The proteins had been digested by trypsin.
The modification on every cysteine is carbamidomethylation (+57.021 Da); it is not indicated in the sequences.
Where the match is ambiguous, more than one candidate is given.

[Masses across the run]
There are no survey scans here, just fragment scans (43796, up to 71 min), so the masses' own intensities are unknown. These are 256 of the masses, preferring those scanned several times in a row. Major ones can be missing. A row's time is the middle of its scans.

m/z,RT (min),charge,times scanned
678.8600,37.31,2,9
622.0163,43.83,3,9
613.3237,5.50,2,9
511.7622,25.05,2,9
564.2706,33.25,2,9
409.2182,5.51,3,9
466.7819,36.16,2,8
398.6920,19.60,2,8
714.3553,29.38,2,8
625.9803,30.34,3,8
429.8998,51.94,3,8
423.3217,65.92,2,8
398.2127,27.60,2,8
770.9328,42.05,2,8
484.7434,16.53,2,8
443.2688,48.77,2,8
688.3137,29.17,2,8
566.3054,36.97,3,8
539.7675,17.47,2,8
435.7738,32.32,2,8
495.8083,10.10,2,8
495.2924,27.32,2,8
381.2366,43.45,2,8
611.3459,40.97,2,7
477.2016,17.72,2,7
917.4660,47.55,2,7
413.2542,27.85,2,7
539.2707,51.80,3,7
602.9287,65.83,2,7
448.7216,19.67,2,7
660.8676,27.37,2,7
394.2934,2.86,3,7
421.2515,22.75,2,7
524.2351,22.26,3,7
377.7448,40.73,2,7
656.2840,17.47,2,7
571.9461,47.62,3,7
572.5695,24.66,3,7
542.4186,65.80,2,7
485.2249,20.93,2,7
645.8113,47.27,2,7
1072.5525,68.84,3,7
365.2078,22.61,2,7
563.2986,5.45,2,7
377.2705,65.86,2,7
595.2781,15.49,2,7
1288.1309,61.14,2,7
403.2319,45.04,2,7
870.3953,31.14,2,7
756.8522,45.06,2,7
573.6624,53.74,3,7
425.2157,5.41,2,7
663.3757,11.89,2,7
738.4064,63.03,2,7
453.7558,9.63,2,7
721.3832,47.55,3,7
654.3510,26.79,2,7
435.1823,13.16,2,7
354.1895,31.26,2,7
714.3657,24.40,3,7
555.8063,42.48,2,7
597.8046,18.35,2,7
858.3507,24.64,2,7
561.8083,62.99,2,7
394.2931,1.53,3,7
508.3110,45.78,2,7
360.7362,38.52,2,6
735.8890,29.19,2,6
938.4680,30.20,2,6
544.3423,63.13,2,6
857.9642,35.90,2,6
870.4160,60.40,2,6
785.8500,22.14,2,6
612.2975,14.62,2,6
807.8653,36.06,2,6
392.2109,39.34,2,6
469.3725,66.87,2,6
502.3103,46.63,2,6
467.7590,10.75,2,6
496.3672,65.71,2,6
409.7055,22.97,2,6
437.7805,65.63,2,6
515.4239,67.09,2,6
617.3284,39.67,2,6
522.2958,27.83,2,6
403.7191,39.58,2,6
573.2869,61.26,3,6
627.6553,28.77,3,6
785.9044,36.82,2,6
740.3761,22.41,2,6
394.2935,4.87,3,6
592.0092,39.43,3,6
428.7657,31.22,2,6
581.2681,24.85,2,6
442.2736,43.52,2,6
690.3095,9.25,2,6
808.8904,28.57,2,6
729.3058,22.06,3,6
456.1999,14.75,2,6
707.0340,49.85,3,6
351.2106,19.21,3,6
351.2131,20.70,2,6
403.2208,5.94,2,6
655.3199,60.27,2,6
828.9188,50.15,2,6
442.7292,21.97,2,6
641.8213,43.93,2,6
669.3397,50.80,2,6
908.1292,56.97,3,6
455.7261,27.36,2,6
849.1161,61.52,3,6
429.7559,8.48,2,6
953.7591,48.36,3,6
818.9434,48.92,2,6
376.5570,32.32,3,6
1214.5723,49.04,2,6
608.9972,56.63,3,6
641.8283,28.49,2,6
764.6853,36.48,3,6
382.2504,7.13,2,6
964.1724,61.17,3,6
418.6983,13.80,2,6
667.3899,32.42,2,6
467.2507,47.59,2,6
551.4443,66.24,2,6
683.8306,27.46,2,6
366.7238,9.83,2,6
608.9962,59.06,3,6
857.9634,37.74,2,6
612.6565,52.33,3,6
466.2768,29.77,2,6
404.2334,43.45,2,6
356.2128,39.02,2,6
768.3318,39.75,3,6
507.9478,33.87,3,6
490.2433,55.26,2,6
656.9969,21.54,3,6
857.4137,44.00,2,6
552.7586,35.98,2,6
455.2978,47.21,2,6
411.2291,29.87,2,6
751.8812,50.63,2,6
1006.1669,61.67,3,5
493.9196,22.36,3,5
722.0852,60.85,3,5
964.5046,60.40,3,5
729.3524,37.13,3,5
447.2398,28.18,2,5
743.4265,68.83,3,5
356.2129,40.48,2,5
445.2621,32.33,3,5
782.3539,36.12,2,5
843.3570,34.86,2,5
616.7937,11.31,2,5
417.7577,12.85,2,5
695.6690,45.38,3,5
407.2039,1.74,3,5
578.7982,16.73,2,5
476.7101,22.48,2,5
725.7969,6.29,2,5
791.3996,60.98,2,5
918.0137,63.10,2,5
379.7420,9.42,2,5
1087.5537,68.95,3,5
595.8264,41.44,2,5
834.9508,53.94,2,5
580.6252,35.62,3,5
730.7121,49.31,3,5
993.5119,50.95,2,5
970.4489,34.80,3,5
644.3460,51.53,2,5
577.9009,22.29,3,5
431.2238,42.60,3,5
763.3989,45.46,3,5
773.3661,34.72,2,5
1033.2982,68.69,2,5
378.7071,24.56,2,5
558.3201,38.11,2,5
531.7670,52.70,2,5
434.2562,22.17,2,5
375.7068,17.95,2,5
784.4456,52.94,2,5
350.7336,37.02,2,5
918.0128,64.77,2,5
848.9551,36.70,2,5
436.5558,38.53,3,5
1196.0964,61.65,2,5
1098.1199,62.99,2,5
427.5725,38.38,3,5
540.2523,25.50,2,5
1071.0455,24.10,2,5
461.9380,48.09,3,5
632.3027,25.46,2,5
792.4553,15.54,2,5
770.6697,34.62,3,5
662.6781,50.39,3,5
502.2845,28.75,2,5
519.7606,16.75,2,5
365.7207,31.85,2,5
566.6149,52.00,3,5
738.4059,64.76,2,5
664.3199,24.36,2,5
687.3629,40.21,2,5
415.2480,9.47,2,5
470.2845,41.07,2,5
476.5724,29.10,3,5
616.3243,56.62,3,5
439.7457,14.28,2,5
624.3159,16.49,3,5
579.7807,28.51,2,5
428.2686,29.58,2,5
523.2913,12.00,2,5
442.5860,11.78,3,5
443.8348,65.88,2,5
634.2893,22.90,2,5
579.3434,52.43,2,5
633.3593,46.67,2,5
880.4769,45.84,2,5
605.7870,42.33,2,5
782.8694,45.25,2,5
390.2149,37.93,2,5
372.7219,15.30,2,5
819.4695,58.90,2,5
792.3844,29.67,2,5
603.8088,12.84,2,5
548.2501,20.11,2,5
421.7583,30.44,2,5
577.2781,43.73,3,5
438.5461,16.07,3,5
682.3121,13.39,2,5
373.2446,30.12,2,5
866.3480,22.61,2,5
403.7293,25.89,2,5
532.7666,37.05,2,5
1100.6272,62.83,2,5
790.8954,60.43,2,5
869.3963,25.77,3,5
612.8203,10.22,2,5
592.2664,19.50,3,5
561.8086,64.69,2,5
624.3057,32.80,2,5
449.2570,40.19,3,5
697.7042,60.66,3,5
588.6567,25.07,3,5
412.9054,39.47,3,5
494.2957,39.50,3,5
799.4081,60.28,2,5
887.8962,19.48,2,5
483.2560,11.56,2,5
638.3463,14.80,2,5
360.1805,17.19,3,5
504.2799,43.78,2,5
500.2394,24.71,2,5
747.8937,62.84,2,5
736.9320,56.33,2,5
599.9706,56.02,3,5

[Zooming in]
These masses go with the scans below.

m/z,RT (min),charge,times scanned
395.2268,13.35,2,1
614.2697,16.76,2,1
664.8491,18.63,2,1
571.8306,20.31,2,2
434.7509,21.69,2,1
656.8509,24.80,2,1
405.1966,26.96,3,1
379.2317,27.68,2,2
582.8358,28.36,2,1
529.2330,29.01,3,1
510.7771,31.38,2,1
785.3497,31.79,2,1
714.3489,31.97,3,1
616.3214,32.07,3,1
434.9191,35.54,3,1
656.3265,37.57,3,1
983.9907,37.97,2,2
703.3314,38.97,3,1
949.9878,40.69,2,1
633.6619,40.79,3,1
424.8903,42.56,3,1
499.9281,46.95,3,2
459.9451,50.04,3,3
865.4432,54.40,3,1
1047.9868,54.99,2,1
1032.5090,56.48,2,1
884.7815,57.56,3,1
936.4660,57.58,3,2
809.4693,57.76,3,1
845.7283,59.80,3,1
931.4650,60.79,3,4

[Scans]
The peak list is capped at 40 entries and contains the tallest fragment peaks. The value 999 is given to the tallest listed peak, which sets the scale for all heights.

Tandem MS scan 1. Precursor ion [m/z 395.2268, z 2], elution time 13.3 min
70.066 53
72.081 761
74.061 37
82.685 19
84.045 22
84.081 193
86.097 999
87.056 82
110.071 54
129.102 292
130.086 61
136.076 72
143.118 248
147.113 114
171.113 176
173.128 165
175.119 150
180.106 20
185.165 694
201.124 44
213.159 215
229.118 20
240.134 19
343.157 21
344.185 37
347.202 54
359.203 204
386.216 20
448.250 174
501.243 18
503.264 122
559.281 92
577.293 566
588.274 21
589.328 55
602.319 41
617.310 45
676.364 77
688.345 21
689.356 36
Rank 1: IVETATR (98%)
Interpreted peaks:
mz,ion
175.119,y1
347.202,y3
448.250,y4
577.293,y5
676.364,y6
213.159,b2
559.281,y5-18
185.165,a2
201.124,internal-VE-28
229.118,internal-VE
72.081,V immonium
74.061,T immonium
84.045,E-18 immonium
86.097,L/I immonium

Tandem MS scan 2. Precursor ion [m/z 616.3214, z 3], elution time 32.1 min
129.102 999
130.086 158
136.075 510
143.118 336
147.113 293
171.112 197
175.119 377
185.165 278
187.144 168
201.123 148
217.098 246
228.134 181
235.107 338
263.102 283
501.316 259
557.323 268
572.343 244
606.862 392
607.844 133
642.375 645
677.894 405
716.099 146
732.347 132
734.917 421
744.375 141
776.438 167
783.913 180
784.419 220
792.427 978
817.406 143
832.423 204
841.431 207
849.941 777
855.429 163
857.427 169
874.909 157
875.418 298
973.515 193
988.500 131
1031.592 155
Rank 1: FDDNAAVIIRDDKTPR as its M+1 isotope (99%)
Interpreted peaks:
mz,ion
175.119,y1
501.316,y4
557.323,y9^2
606.862,y10^2
642.375,y11^2
677.894,y12^2
734.917,y13^2
792.427,y14^2
849.941,y15^2
263.102,b2
783.913,y14-17^2
841.431,y15-17^2
235.107,a2
143.118,internal-AV-28
171.112,internal-AV
784.419,y14-17^2 isotope

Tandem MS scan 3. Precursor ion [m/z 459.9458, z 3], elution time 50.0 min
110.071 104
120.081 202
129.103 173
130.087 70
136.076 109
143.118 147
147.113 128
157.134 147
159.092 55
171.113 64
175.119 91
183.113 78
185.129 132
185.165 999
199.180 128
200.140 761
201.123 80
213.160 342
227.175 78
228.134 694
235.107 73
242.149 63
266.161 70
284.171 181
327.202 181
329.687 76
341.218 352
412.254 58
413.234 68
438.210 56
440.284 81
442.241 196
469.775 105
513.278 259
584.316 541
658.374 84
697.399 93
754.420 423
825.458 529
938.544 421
Rank 1: VLNILAGIAASAHK (99%)
Interpreted peaks:
mz,ion
147.113,y1
284.171,y2
442.241,y4
513.278,y5
584.316,y6
697.399,y7
754.420,y8
825.458,y9
413.234,y9^2
938.544,y10
469.775,y10^2
213.160,b2
327.202,b3
440.284,b4
129.103,y1-18
130.087,y1-17
266.161,y2-18
185.165,a2
143.118,internal-GI-28
157.134,internal-LA-28
171.113,internal-GI
185.129,internal-LA
199.180,internal-IL-28
200.140,internal-LN-28
227.175,internal-IL
228.134,internal-LN
242.149,internal-LAG
341.218,internal-LNI
412.254,internal-NILA
110.071,H immonium

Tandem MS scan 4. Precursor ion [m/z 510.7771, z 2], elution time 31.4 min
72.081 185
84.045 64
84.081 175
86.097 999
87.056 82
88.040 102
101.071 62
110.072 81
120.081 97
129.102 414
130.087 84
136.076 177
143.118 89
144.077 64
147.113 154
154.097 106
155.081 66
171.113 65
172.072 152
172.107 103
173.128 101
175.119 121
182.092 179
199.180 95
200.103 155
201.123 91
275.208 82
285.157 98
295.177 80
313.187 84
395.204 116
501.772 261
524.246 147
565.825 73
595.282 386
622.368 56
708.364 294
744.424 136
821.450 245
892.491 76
Rank 1: QAIIAEYGR (99%)
Interpreted peaks:
mz,ion
175.119,y1
395.204,y3
524.246,y4
595.282,y5
708.364,y6
821.450,y7
892.491,y8
200.103,b2
313.187,b3
182.092,b2-18
295.177,b3-18
101.071,a1
172.107,a2
501.772,precursor-18^2
84.045,E-18 immonium
86.097,L/I immonium
136.076,Y immonium

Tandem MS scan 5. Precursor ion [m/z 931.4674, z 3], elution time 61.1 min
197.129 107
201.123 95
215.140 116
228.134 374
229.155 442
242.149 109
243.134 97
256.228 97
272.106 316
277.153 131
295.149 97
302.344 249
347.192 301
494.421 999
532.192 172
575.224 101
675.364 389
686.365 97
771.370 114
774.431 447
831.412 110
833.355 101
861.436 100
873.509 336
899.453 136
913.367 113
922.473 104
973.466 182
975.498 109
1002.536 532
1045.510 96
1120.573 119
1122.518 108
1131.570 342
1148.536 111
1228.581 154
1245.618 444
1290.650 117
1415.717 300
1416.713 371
Rank 1: ASMPGMMDTILNLGLNEEVVNTLAEK as its M+2 isotope (85%); or none of these (15%)
Interpreted peaks:
mz,ion
347.192,y3
675.364,y6
774.431,y7
873.509,y8
1002.536,y9
1131.570,y10
1245.618,y11
1415.717,y13
575.224,b6
1148.536,b11
1228.581,y11-17
272.106,b3-18
228.134,internal-LN
1416.713,y13 isotope

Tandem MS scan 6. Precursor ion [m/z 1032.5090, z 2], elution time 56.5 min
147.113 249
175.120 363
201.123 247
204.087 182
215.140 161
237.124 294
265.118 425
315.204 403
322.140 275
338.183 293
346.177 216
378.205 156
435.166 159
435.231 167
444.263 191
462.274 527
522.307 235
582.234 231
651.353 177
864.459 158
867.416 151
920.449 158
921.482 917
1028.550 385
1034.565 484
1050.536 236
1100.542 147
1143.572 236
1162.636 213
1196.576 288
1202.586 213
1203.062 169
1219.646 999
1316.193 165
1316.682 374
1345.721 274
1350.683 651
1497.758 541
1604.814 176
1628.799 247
Rank 1: ISYAMFMGQLGNVEAIYR as its M+1 isotope (90%)
Interpreted peaks:
mz,ion
175.120,y1
338.183,y2
522.307,y4
651.353,y5
864.459,y7
921.482,y8
1034.565,y9
1162.636,y10
1219.646,y11
1350.683,y12
1497.758,y13
1628.799,y14
201.123,b2
346.177,b3-18
322.140,internal-SYA

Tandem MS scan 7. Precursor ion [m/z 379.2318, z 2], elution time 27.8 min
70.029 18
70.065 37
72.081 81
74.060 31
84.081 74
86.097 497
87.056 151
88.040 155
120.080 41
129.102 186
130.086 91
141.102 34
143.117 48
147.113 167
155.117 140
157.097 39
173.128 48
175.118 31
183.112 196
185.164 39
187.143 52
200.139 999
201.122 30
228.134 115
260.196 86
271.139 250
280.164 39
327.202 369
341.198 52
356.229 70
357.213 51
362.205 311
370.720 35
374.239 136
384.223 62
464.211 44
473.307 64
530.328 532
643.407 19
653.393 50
Rank 1: NLGVNIK (98%)
Interpreted peaks:
mz,ion
147.113,y1
260.196,y2
374.239,y3
473.307,y4
530.328,y5
643.407,y6
228.134,b2
384.223,b4
129.102,y1-18
130.086,y1-17
356.229,y3-18
357.213,y3-17
87.056,a1
200.139,a2
370.720,precursor-17^2
157.097,internal-GV
271.139,internal-GVN
327.202,internal-VNI
72.081,V immonium
84.081,K-17 immonium
86.097,L/I immonium

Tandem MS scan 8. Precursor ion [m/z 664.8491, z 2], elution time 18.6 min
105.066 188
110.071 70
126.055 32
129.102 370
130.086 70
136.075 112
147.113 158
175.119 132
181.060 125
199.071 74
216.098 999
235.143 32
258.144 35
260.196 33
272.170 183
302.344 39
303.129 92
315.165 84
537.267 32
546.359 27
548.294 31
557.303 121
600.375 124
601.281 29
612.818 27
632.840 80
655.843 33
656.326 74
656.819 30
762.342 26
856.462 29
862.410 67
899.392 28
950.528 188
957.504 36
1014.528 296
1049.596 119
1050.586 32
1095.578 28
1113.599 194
Rank 1: SQVGTM[Oxidation]YGTLKK (99%)
Interpreted peaks:
mz,ion
147.113,y1
546.359,y5
856.462,y7
957.504,y8
1014.528,y9
1113.599,y10
557.303,y10^2
216.098,b2
315.165,b3
129.102,y1-18
130.086,y1-17
950.528,y9-64
1049.596,y10-64
1095.578,y10-18
548.294,y10-18^2
612.818,y11-17^2
199.071,b2-17
655.843,precursor-18^2
656.326,precursor-17^2
258.144,internal-VGT
136.075,Y immonium

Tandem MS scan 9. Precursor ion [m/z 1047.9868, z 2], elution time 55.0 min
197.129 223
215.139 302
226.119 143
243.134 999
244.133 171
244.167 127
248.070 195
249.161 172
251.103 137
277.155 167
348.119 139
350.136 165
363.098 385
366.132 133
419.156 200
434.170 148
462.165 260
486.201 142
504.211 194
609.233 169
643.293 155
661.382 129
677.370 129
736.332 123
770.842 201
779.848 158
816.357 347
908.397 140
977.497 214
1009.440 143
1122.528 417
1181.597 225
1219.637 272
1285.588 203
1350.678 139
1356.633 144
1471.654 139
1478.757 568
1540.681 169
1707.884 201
Rank 1: SCDVFKGNTLYADSYLEI (99%)
Interpreted peaks:
mz,ion
248.070,b2
363.098,b3
462.165,b4
609.233,b5
908.397,b8
1009.440,b9
1122.528,b10
1285.588,b11
643.293,b11^2
1356.633,b12
1471.654,b13
736.332,b13^2
779.848,b14^2
243.134,y2-18
1540.681,b14-18
770.842,b14-18^2
434.170,a4
197.129,internal-TL-18
215.139,internal-TL
249.161,internal-LY-28
251.103,internal-SY
277.155,internal-LY
348.119,internal-DSY-18
350.136,internal-YAD
366.132,internal-DSY

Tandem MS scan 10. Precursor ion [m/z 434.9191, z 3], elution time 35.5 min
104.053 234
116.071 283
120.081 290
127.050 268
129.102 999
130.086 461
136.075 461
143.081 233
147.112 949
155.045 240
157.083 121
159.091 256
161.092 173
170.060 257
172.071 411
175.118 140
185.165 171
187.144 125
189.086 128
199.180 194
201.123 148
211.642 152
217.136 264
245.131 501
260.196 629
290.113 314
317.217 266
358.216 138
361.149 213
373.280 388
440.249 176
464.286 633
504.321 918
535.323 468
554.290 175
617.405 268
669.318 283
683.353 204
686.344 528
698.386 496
Rank 1: KTLNNDIMLIK (99%)
Interpreted peaks:
mz,ion
147.112,y1
260.196,y2
373.280,y3
187.144,y3^2
504.321,y4
617.405,y5
686.344,b6
129.102,y1-18
130.086,y1-17
440.249,b4-17
554.290,b5-17
669.318,b6-17
358.216,internal-IML
104.053,M immonium

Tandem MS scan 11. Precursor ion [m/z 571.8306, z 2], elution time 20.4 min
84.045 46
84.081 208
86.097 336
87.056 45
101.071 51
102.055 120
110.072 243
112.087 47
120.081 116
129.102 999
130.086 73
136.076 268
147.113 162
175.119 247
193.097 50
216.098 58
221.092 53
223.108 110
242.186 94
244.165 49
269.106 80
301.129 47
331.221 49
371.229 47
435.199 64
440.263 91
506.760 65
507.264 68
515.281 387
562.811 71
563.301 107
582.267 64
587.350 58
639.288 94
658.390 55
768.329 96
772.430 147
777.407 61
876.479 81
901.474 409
Rank 1: IKENAEVLAR (99%)
Interpreted peaks:
mz,ion
175.119,y1
587.350,y5
658.390,y6
772.430,y7
901.474,y8
242.186,b2
371.229,b3
84.045,E-18 immonium
84.081,K-17 immonium
86.097,L/I immonium
87.056,N immonium
102.055,E immonium
112.087,R-17 immonium

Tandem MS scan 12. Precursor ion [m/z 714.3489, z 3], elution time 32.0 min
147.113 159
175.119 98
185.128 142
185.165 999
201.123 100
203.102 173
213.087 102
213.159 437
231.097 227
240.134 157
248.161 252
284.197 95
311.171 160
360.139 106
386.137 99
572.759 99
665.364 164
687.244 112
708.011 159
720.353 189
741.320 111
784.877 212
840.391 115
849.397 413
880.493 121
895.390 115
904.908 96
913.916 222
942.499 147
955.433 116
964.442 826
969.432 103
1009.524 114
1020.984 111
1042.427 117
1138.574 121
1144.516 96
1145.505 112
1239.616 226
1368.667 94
Rank 1: VLTEEEAETEESKGNFVTK as its M+1 isotope (99%)
Interpreted peaks:
mz,ion
147.113,y1
248.161,y2
665.364,y6
880.493,y8
1009.524,y9
1138.574,y10
1239.616,y11
1368.667,y12
720.353,y13^2
784.877,y14^2
849.397,y15^2
913.916,y16^2
964.442,y17^2
1020.984,y18^2
213.159,b2
840.391,y15-18^2
904.908,y16-18^2
955.433,y17-18^2
185.165,a2
708.011,precursor-18^3
201.123,internal-VT
203.102,internal-TE-28
213.087,internal-TE-18
231.097,internal-TE
360.139,internal-TEE

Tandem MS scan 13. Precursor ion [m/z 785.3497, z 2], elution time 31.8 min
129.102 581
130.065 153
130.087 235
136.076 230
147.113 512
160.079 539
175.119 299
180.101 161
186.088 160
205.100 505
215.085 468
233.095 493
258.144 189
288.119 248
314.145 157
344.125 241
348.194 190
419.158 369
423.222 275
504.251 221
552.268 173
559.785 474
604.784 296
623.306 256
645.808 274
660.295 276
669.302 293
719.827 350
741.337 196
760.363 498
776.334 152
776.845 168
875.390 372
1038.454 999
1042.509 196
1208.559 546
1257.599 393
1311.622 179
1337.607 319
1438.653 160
Rank 1: MTEGIYDHAEFEK (99%)
Interpreted peaks:
mz,ion
147.113,y1
423.222,y3
552.268,y4
623.306,y5
760.363,y6
875.390,y7
1038.454,y8
1208.559,y10
604.784,y10^2
1337.607,y11
669.302,y11^2
1438.653,y12
719.827,y12^2
233.095,b2
419.158,b4
129.102,y1-18
130.087,y1-17
258.144,y2-18
660.295,y11-18^2
215.085,b2-18
344.125,b3-18
205.100,a2
776.334,precursor-18^2
288.119,internal-TEG
136.076,Y immonium

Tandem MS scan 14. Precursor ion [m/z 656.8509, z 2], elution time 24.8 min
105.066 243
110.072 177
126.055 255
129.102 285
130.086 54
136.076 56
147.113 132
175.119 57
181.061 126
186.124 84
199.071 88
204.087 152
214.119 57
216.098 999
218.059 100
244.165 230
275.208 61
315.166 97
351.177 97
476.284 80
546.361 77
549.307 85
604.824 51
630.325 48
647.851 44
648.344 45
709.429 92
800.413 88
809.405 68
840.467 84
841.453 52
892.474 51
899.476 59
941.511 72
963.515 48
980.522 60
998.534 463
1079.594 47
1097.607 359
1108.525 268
Compared with scan 8, the neutral mass is about 16.00 Da lighter. Recurring here: scan 8's b2, b3, y1 and y5. Moved by the same mass, divided by the ion's charge: that scan's y7 to 840.467, y8 to 941.511, y9 to 998.534, y10 to 1097.607, y10^2 to 549.307.
Rank 1: SQVGTMYGTLKK (99%)
Interpreted peaks:
mz,ion
147.113,y1
275.208,y2
546.361,y5
709.429,y6
840.467,y7
941.511,y8
998.534,y9
1097.607,y10
549.307,y10^2
216.098,b2
315.166,b3
129.102,y1-18
130.086,y1-17
980.522,y9-18
1079.594,y10-18
604.824,y11-17^2
199.071,b2-17
647.851,precursor-18^2
136.076,Y immonium

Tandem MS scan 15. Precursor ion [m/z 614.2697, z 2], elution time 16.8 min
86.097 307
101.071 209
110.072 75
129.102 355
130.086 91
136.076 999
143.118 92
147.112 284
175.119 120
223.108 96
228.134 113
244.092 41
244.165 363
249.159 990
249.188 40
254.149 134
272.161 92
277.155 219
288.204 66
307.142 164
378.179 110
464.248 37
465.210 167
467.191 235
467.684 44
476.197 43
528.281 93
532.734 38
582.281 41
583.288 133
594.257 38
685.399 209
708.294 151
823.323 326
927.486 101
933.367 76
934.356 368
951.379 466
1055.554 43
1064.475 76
Rank 1: YLQDNESACK (99%)
Interpreted peaks:
mz,ion
147.112,y1
307.142,y2
378.179,y3
465.210,y4
594.257,y5
708.294,y6
823.323,y7
951.379,y8
476.197,y8^2
1064.475,y9
532.734,y9^2
277.155,b2
129.102,y1-18
130.086,y1-17
933.367,y8-18
934.356,y8-17
467.191,y8-18^2
467.684,y8-17^2
249.159,a2
244.092,internal-QD
86.097,L/I immonium
101.071,Q immonium
136.076,Y immonium

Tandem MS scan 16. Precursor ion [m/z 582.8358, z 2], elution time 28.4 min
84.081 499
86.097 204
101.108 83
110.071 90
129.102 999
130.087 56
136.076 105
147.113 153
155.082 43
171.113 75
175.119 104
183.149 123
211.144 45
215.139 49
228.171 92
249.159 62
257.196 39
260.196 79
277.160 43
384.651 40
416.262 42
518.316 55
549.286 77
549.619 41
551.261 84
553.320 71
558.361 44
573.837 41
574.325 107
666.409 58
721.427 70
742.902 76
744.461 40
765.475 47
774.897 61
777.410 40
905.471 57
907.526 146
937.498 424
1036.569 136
Rank 1: KVSEYGLQLK (99%)
Interpreted peaks:
mz,ion
147.113,y1
260.196,y2
558.361,y5
721.427,y6
937.498,y8
1036.569,y9
228.171,b2
777.410,b7
905.471,b8
129.102,y1-18
130.087,y1-17
211.144,b2-17
101.108,a1
574.325,precursor-17^2
84.081,K-17 immonium
86.097,L/I immonium
136.076,Y immonium

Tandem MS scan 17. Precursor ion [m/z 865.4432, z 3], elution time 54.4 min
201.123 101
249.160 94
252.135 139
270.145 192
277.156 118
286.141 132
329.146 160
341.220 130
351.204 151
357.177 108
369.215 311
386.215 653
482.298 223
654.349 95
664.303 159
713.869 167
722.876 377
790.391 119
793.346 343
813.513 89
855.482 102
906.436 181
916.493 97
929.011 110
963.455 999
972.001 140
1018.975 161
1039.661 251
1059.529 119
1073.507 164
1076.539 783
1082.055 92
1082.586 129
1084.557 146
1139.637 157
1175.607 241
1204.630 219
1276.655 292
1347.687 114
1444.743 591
Rank 1: AAADVYM[Oxidation]FANDQLEPLIKAN[Deamidated]AIAK (45%); or none of these (55%)
Interpreted peaks:
mz,ion
1039.661,y10
855.482,y16^2
929.011,y17^2
329.146,b4
201.123,y2-17

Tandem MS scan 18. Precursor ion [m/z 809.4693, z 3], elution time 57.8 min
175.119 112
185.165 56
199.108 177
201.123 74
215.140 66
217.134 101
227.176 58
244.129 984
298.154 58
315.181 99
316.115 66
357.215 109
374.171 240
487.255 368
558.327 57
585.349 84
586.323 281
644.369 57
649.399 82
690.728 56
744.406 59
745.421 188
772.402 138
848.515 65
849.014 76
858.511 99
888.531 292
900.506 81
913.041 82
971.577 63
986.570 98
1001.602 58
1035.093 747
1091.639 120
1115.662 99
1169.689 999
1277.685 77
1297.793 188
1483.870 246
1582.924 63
Rank 1: SGVLPFELVWKPTLITNELIR as its M+1 isotope (99%)
Interpreted peaks:
mz,ion
175.119,y1
644.369,y5
745.421,y6
858.511,y7
971.577,y8
1169.689,y10
585.349,y10^2
1297.793,y11
649.399,y11^2
1483.870,y12
1582.924,y13
848.515,y14^2
913.041,y15^2
986.570,y16^2
1035.093,y17^2
1091.639,y18^2
244.129,b3
357.215,b4
199.108,internal-PT
215.140,internal-TL
227.176,internal-LI
315.181,internal-WK
374.171,internal-PFE
487.255,internal-LPFE
586.323,internal-PFELV
772.402,internal-PFELVW
849.014,y14^2 isotope

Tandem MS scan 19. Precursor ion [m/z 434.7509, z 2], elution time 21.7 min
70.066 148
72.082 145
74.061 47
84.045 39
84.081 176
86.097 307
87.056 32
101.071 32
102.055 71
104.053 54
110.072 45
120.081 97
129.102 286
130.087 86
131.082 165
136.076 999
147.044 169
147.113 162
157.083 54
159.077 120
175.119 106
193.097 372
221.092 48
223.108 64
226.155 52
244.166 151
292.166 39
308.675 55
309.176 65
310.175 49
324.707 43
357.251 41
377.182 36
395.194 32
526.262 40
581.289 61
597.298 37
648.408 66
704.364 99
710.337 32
Rank 1: GYYKLPK (95%)
Interpreted peaks:
mz,ion
147.113,y1
244.166,y2
357.251,y3
648.408,y5
324.707,y5^2
221.092,b2
129.102,y1-18
130.087,y1-17
226.155,y2-18
193.097,a2
292.166,internal-YK
70.066,P immonium
84.081,K-17 immonium
86.097,L/I immonium
136.076,Y immonium

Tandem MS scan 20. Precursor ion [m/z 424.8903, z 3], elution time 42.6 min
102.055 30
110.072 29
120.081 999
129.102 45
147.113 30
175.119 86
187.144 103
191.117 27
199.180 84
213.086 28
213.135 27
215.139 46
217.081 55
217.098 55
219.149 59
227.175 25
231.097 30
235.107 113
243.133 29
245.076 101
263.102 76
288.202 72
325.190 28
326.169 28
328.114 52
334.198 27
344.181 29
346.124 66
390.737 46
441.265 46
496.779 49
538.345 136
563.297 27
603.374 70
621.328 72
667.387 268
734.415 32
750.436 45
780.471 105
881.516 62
Rank 1: FDETIELHLR (99%)
Interpreted peaks:
mz,ion
175.119,y1
288.202,y2
213.135,y3^2
538.345,y4
667.387,y5
334.198,y5^2
780.471,y6
390.737,y6^2
881.516,y7
441.265,y7^2
563.297,y9^2
263.102,b2
325.190,y5-18^2
496.779,y8-18^2
235.107,a2
187.144,internal-TI-28
213.086,internal-ET-18
215.139,internal-TI
217.081,internal-DE-28
231.097,internal-ET
243.133,internal-IE
245.076,internal-DE
326.169,internal-ETI-18
328.114,internal-DET-18
344.181,internal-ETI
346.124,internal-DET
102.055,E immonium
110.072,H immonium
120.081,F immonium

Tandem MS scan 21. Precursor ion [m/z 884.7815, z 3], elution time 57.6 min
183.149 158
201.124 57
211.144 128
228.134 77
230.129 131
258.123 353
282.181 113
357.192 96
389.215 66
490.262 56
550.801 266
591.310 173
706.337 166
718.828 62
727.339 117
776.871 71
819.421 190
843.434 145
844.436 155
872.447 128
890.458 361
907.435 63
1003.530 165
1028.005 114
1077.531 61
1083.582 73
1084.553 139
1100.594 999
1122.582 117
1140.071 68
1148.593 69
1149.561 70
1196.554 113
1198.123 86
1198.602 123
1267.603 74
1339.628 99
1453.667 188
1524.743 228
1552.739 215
Rank 1: WAVQLLQSEFDNVPLALDTTNQK, carrying a sodium ion in place of a proton (+21.982 Da) at an undetermined site (90%)
Interpreted peaks:
mz,ion
389.215,y3
490.262,y4
591.310,y5
706.337,y6
819.421,y7
890.458,y8
1100.594,y10
550.801,y10^2
907.435,y16^2
1028.005,y18^2
1084.553,y19^2
258.123,b2
357.192,b3
1077.531,b9
1339.628,b11
1453.667,b12
1552.739,b13
872.447,y8-18
1140.071,y20-17^2
230.129,a2
1524.743,a13
183.149,internal-PL-28
211.144,internal-PL
228.134,internal-VQ
282.181,internal-PLA

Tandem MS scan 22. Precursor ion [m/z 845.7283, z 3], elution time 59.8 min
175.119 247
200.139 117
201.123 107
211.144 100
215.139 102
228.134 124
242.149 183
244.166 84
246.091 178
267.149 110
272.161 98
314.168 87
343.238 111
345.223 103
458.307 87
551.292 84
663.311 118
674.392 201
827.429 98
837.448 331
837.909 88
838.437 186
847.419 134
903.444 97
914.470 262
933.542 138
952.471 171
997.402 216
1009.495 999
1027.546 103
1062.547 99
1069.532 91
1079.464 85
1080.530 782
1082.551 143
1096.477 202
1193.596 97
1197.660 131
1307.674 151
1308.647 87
Rank 1: FFENCVAEVMNLAGDYSELAVR as its M+1 isotope (95%)
Interpreted peaks:
mz,ion
175.119,y1
345.223,y3
458.307,y4
674.392,y6
837.448,y7
952.471,y8
1009.495,y9
1080.530,y10
1307.674,y12
997.402,b8
1096.477,b9
1079.464,b9-17
267.149,a2
200.139,internal-NL-28
228.134,internal-NL
242.149,internal-LAG
246.091,internal-MN
314.168,internal-ELA

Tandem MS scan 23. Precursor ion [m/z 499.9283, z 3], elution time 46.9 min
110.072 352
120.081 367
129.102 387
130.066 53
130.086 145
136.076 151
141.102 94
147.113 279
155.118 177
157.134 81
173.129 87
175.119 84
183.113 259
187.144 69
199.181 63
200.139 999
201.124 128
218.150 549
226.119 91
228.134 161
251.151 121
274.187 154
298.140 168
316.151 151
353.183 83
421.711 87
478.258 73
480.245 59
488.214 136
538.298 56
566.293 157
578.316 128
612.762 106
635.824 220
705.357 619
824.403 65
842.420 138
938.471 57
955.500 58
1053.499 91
Rank 1: no peptide assigned

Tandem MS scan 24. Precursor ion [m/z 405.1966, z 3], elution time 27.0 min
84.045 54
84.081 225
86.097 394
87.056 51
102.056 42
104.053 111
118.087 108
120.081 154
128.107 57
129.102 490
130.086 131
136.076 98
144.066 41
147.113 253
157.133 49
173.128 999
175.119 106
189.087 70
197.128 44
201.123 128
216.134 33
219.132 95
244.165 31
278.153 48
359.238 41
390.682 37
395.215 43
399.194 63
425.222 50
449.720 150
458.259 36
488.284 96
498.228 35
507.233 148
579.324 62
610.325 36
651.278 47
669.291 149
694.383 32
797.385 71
Rank 1: SIDTKEDFMK (99%)
Interpreted peaks:
mz,ion
147.113,y1
278.153,y2
425.222,y3
669.291,y5
797.385,y6
399.194,y6^2
449.720,y7^2
507.233,y8^2
201.123,b2
129.102,y1-18
130.086,y1-17
651.278,y5-18
390.682,y6-17^2
498.228,y8-18^2
173.128,a2
458.259,internal-IDTK
84.045,E-18 immonium
84.081,K-17 immonium
86.097,L/I immonium
102.056,E immonium
104.053,M immonium
120.081,F immonium

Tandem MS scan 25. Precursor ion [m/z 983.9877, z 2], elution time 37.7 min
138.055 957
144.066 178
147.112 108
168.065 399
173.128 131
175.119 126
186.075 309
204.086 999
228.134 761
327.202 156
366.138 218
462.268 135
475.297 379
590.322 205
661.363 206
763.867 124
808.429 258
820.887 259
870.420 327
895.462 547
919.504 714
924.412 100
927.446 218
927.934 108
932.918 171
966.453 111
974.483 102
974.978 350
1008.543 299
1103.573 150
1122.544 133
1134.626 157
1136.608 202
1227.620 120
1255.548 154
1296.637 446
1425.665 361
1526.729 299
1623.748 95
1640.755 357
Rank 1: INVNTECQLSFADATRK (99%)
Interpreted peaks:
mz,ion
147.112,y1
475.297,y4
590.322,y5
661.363,y6
808.429,y7
895.462,y8
1008.543,y9
1136.608,y10
1296.637,y11
1425.665,y12
1526.729,y13
763.867,y13^2
1640.755,y14
820.887,y14^2
870.420,y15^2
927.446,y16^2
228.134,b2
327.202,b3
1623.748,y14-17
974.978,precursor-18^2

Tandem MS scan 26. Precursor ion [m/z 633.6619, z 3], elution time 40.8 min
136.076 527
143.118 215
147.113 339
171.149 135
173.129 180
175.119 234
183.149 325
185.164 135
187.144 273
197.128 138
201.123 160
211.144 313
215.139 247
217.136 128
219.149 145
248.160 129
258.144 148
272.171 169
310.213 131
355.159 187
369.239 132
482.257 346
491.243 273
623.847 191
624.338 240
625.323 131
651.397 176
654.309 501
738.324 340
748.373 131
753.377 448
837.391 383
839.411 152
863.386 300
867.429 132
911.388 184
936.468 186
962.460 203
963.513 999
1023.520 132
Rank 1: NKCYTAVVPLVYGGETK (99%)
Interpreted peaks:
mz,ion
147.113,y1
248.160,y2
491.243,y5
654.309,y6
753.377,y7
963.513,y9
482.257,y9^2
738.324,b6
837.391,b7
936.468,b8
183.149,internal-PL-28
197.128,internal-VP
211.144,internal-PL
310.213,internal-VPL
136.076,Y immonium

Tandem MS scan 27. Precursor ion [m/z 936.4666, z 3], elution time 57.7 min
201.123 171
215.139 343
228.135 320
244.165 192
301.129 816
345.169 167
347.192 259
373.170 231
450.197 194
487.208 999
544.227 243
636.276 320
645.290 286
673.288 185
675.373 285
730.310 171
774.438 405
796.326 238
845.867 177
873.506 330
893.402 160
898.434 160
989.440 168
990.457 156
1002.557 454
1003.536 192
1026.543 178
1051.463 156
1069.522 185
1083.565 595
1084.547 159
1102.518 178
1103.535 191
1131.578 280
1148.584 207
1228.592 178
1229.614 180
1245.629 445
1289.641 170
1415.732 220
Rank 1: ASMP[Oxidation]GMMDTILNLGLNEEVVNTLAEK as its M+1 isotope (30%); or ASMPGMM[Oxidation]DTILNLGLNEEVVNTLAEK as its M+1 isotope (25%); or ASMPGM[Oxidation]MDTILNLGLNEEVVNTLAEK as its M+1 isotope (20%); or ASM[Oxidation]PGMMDTILNLGLNEEVVNTLAEK as its M+1 isotope (10%)
Too few site-determining ions to place the modification firmly.
Interpreted peaks, taking the likeliest candidate:
mz,ion
347.192,y3
675.373,y6
774.438,y7
873.506,y8
1002.557,y9
1131.578,y10
1245.629,y11
1415.732,y13
1228.592,y11-17

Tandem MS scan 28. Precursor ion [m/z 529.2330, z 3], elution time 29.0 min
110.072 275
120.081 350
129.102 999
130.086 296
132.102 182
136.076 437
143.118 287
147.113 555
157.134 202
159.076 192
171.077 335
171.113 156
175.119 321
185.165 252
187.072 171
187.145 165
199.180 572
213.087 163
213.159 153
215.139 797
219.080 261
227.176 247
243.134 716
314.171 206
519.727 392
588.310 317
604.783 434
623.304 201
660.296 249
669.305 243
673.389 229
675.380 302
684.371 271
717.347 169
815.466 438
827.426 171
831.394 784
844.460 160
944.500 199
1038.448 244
Compared with scan 13, the neutral mass is about 15.99 Da heavier. The peaks in common include scan 13's y1, y5, y8, y10^2 and y11^2.
Rank 1: M[Oxidation]TEGIYDHAEFEK (90%)
Interpreted peaks:
mz,ion
147.113,y1
623.304,y5
1038.448,y8
519.727,y8^2
604.783,y10^2
669.305,y11^2
129.102,y1-18
130.086,y1-17
660.296,y11-18^2
110.072,H immonium
120.081,F immonium
136.076,Y immonium

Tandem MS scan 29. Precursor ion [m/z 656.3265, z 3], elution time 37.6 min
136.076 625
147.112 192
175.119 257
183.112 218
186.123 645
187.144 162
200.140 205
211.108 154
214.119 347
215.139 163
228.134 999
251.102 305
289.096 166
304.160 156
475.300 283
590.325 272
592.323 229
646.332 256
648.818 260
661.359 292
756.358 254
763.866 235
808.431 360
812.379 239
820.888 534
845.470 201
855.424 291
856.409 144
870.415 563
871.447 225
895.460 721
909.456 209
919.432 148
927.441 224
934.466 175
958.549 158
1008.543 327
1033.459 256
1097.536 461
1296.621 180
The same neutral mass as scan 25, in a different charge state and at about the same time. The peaks in common include that scan's y7, y8, y9, y11, y13^2, y14^2, y15^2 and y16^2.
Rank 1: INVNTECQLSFADATRK (99%)
Interpreted peaks:
mz,ion
147.112,y1
475.300,y4
590.325,y5
661.359,y6
808.431,y7
895.460,y8
1008.543,y9
1296.621,y11
648.818,y11^2
763.866,y13^2
820.888,y14^2
870.415,y15^2
927.441,y16^2
228.134,b2
812.379,y14-17^2
211.108,b2-17
200.140,a2
186.123,internal-NV-28
214.119,internal-NV
289.096,internal-CQ

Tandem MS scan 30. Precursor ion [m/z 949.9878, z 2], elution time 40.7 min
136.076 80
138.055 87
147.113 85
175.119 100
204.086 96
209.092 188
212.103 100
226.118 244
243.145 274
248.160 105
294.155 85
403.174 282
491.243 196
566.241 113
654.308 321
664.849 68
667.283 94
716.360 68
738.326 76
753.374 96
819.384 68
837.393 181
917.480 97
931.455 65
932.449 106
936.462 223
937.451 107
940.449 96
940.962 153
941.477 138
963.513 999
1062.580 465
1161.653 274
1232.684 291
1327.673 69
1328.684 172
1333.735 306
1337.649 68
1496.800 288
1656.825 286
The same neutral mass as scan 26, at another charge and at about the same time. Shared peaks include scan 26's b7, b8, y1, y2, y5, y6, y7 and y9.
Rank 1: NKCYTAVVPLVYGGETK (99%)
Interpreted peaks:
mz,ion
147.113,y1
248.160,y2
491.243,y5
654.308,y6
753.374,y7
963.513,y9
1062.580,y10
1161.653,y11
1232.684,y12
1333.735,y13
1496.800,y14
1656.825,y15
243.145,b2
403.174,b3
566.241,b4
667.283,b5
738.326,b6
837.393,b7
936.462,b8
226.118,b2-17
819.384,b7-18
941.477,precursor-17^2
136.076,Y immonium

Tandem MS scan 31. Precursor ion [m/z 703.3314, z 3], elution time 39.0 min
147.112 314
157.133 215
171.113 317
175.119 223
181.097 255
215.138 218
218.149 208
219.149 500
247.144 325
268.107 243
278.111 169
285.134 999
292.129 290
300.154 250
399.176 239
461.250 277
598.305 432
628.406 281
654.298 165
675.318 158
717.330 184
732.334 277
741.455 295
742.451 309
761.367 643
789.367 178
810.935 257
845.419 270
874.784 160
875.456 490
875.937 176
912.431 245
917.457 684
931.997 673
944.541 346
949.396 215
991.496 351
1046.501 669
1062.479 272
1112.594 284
Rank 1: FHNYINCIEGVYHTGQR (99%)
Interpreted peaks:
mz,ion
175.119,y1
461.250,y4
598.305,y5
761.367,y6
917.457,y8
1046.501,y9
717.330,y12^2
912.431,y15^2
285.134,b2
399.176,b3
675.318,b5
789.367,b6
949.396,b7
1062.479,b8
278.111,internal-NY
300.154,internal-IEG

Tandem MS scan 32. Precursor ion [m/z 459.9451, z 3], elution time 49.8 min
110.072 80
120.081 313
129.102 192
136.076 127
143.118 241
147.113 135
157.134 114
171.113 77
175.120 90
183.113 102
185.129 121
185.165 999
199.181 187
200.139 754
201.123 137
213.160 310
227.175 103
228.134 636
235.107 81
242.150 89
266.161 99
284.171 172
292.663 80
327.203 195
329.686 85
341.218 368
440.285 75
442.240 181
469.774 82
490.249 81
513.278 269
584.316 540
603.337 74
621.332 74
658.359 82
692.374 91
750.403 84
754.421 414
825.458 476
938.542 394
Same precursor as scan 3 and at about the same time. Shared peaks include that scan's y2, y4, y5, y6, y8, y9, y10 and y10^2.
Rank 1: VLNILAGIAASAHK (99%)
Interpreted peaks:
mz,ion
147.113,y1
284.171,y2
442.240,y4
513.278,y5
584.316,y6
292.663,y6^2
754.421,y8
825.458,y9
938.542,y10
469.774,y10^2
213.160,b2
327.203,b3
440.285,b4
129.102,y1-18
266.161,y2-18
185.165,a2
143.118,internal-GI-28
157.134,internal-LA-28
171.113,internal-GI
185.129,internal-LA
199.181,internal-IL-28
200.139,internal-LN-28
227.175,internal-IL
228.134,internal-LN
242.150,internal-LAG
341.218,internal-LNI
110.072,H immonium

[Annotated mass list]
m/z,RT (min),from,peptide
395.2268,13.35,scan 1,IVETATR
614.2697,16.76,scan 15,YLQDNESACK
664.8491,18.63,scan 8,SQVGTM[Oxidation]YGTLKK
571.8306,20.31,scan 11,IKENAEVLAR
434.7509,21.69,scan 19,GYYKLPK
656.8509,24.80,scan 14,SQVGTMYGTLKK
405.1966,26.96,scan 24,SIDTKEDFMK
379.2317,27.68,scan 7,NLGVNIK
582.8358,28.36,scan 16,KVSEYGLQLK
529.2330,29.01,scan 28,M[Oxidation]TEGIYDHAEFEK
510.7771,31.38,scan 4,QAIIAEYGR
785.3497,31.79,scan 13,MTEGIYDHAEFEK
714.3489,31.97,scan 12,VLTEEEAETEESKGNFVTK as its M+1 isotope
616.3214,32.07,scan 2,FDDNAAVIIRDDKTPR as its M+1 isotope
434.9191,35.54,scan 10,KTLNNDIMLIK
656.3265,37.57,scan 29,INVNTECQLSFADATRK
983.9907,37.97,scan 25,INVNTECQLSFADATRK
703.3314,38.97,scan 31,FHNYINCIEGVYHTGQR
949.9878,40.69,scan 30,NKCYTAVVPLVYGGETK
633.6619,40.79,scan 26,NKCYTAVVPLVYGGETK
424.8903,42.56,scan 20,FDETIELHLR
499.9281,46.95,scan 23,unlabelled
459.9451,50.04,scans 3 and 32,VLNILAGIAASAHK
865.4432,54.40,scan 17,AAADVYM[Oxidation]FANDQLEPLIKAN[Deamidated]AIAK (only a guess)
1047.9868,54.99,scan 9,SCDVFKGNTLYADSYLEI
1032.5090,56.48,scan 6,ISYAMFMGQLGNVEAIYR as its M+1 isotope
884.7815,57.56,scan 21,"WAVQLLQSEFDNVPLALDTTNQK plus a sodium ion in place of a proton (+21.982 Da), site not determined"
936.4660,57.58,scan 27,ASMP[Oxidation]GMMDTILNLGLNEEVVNTLAEK as its M+1 isotope (site uncertain)
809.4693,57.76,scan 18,SGVLPFELVWKPTLITNELIR as its M+1 isotope
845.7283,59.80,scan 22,FFENCVAEVMNLAGDYSELAVR as its M+1 isotope
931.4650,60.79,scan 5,ASMPGMMDTILNLGLNEEVVNTLAEK as its M+2 isotope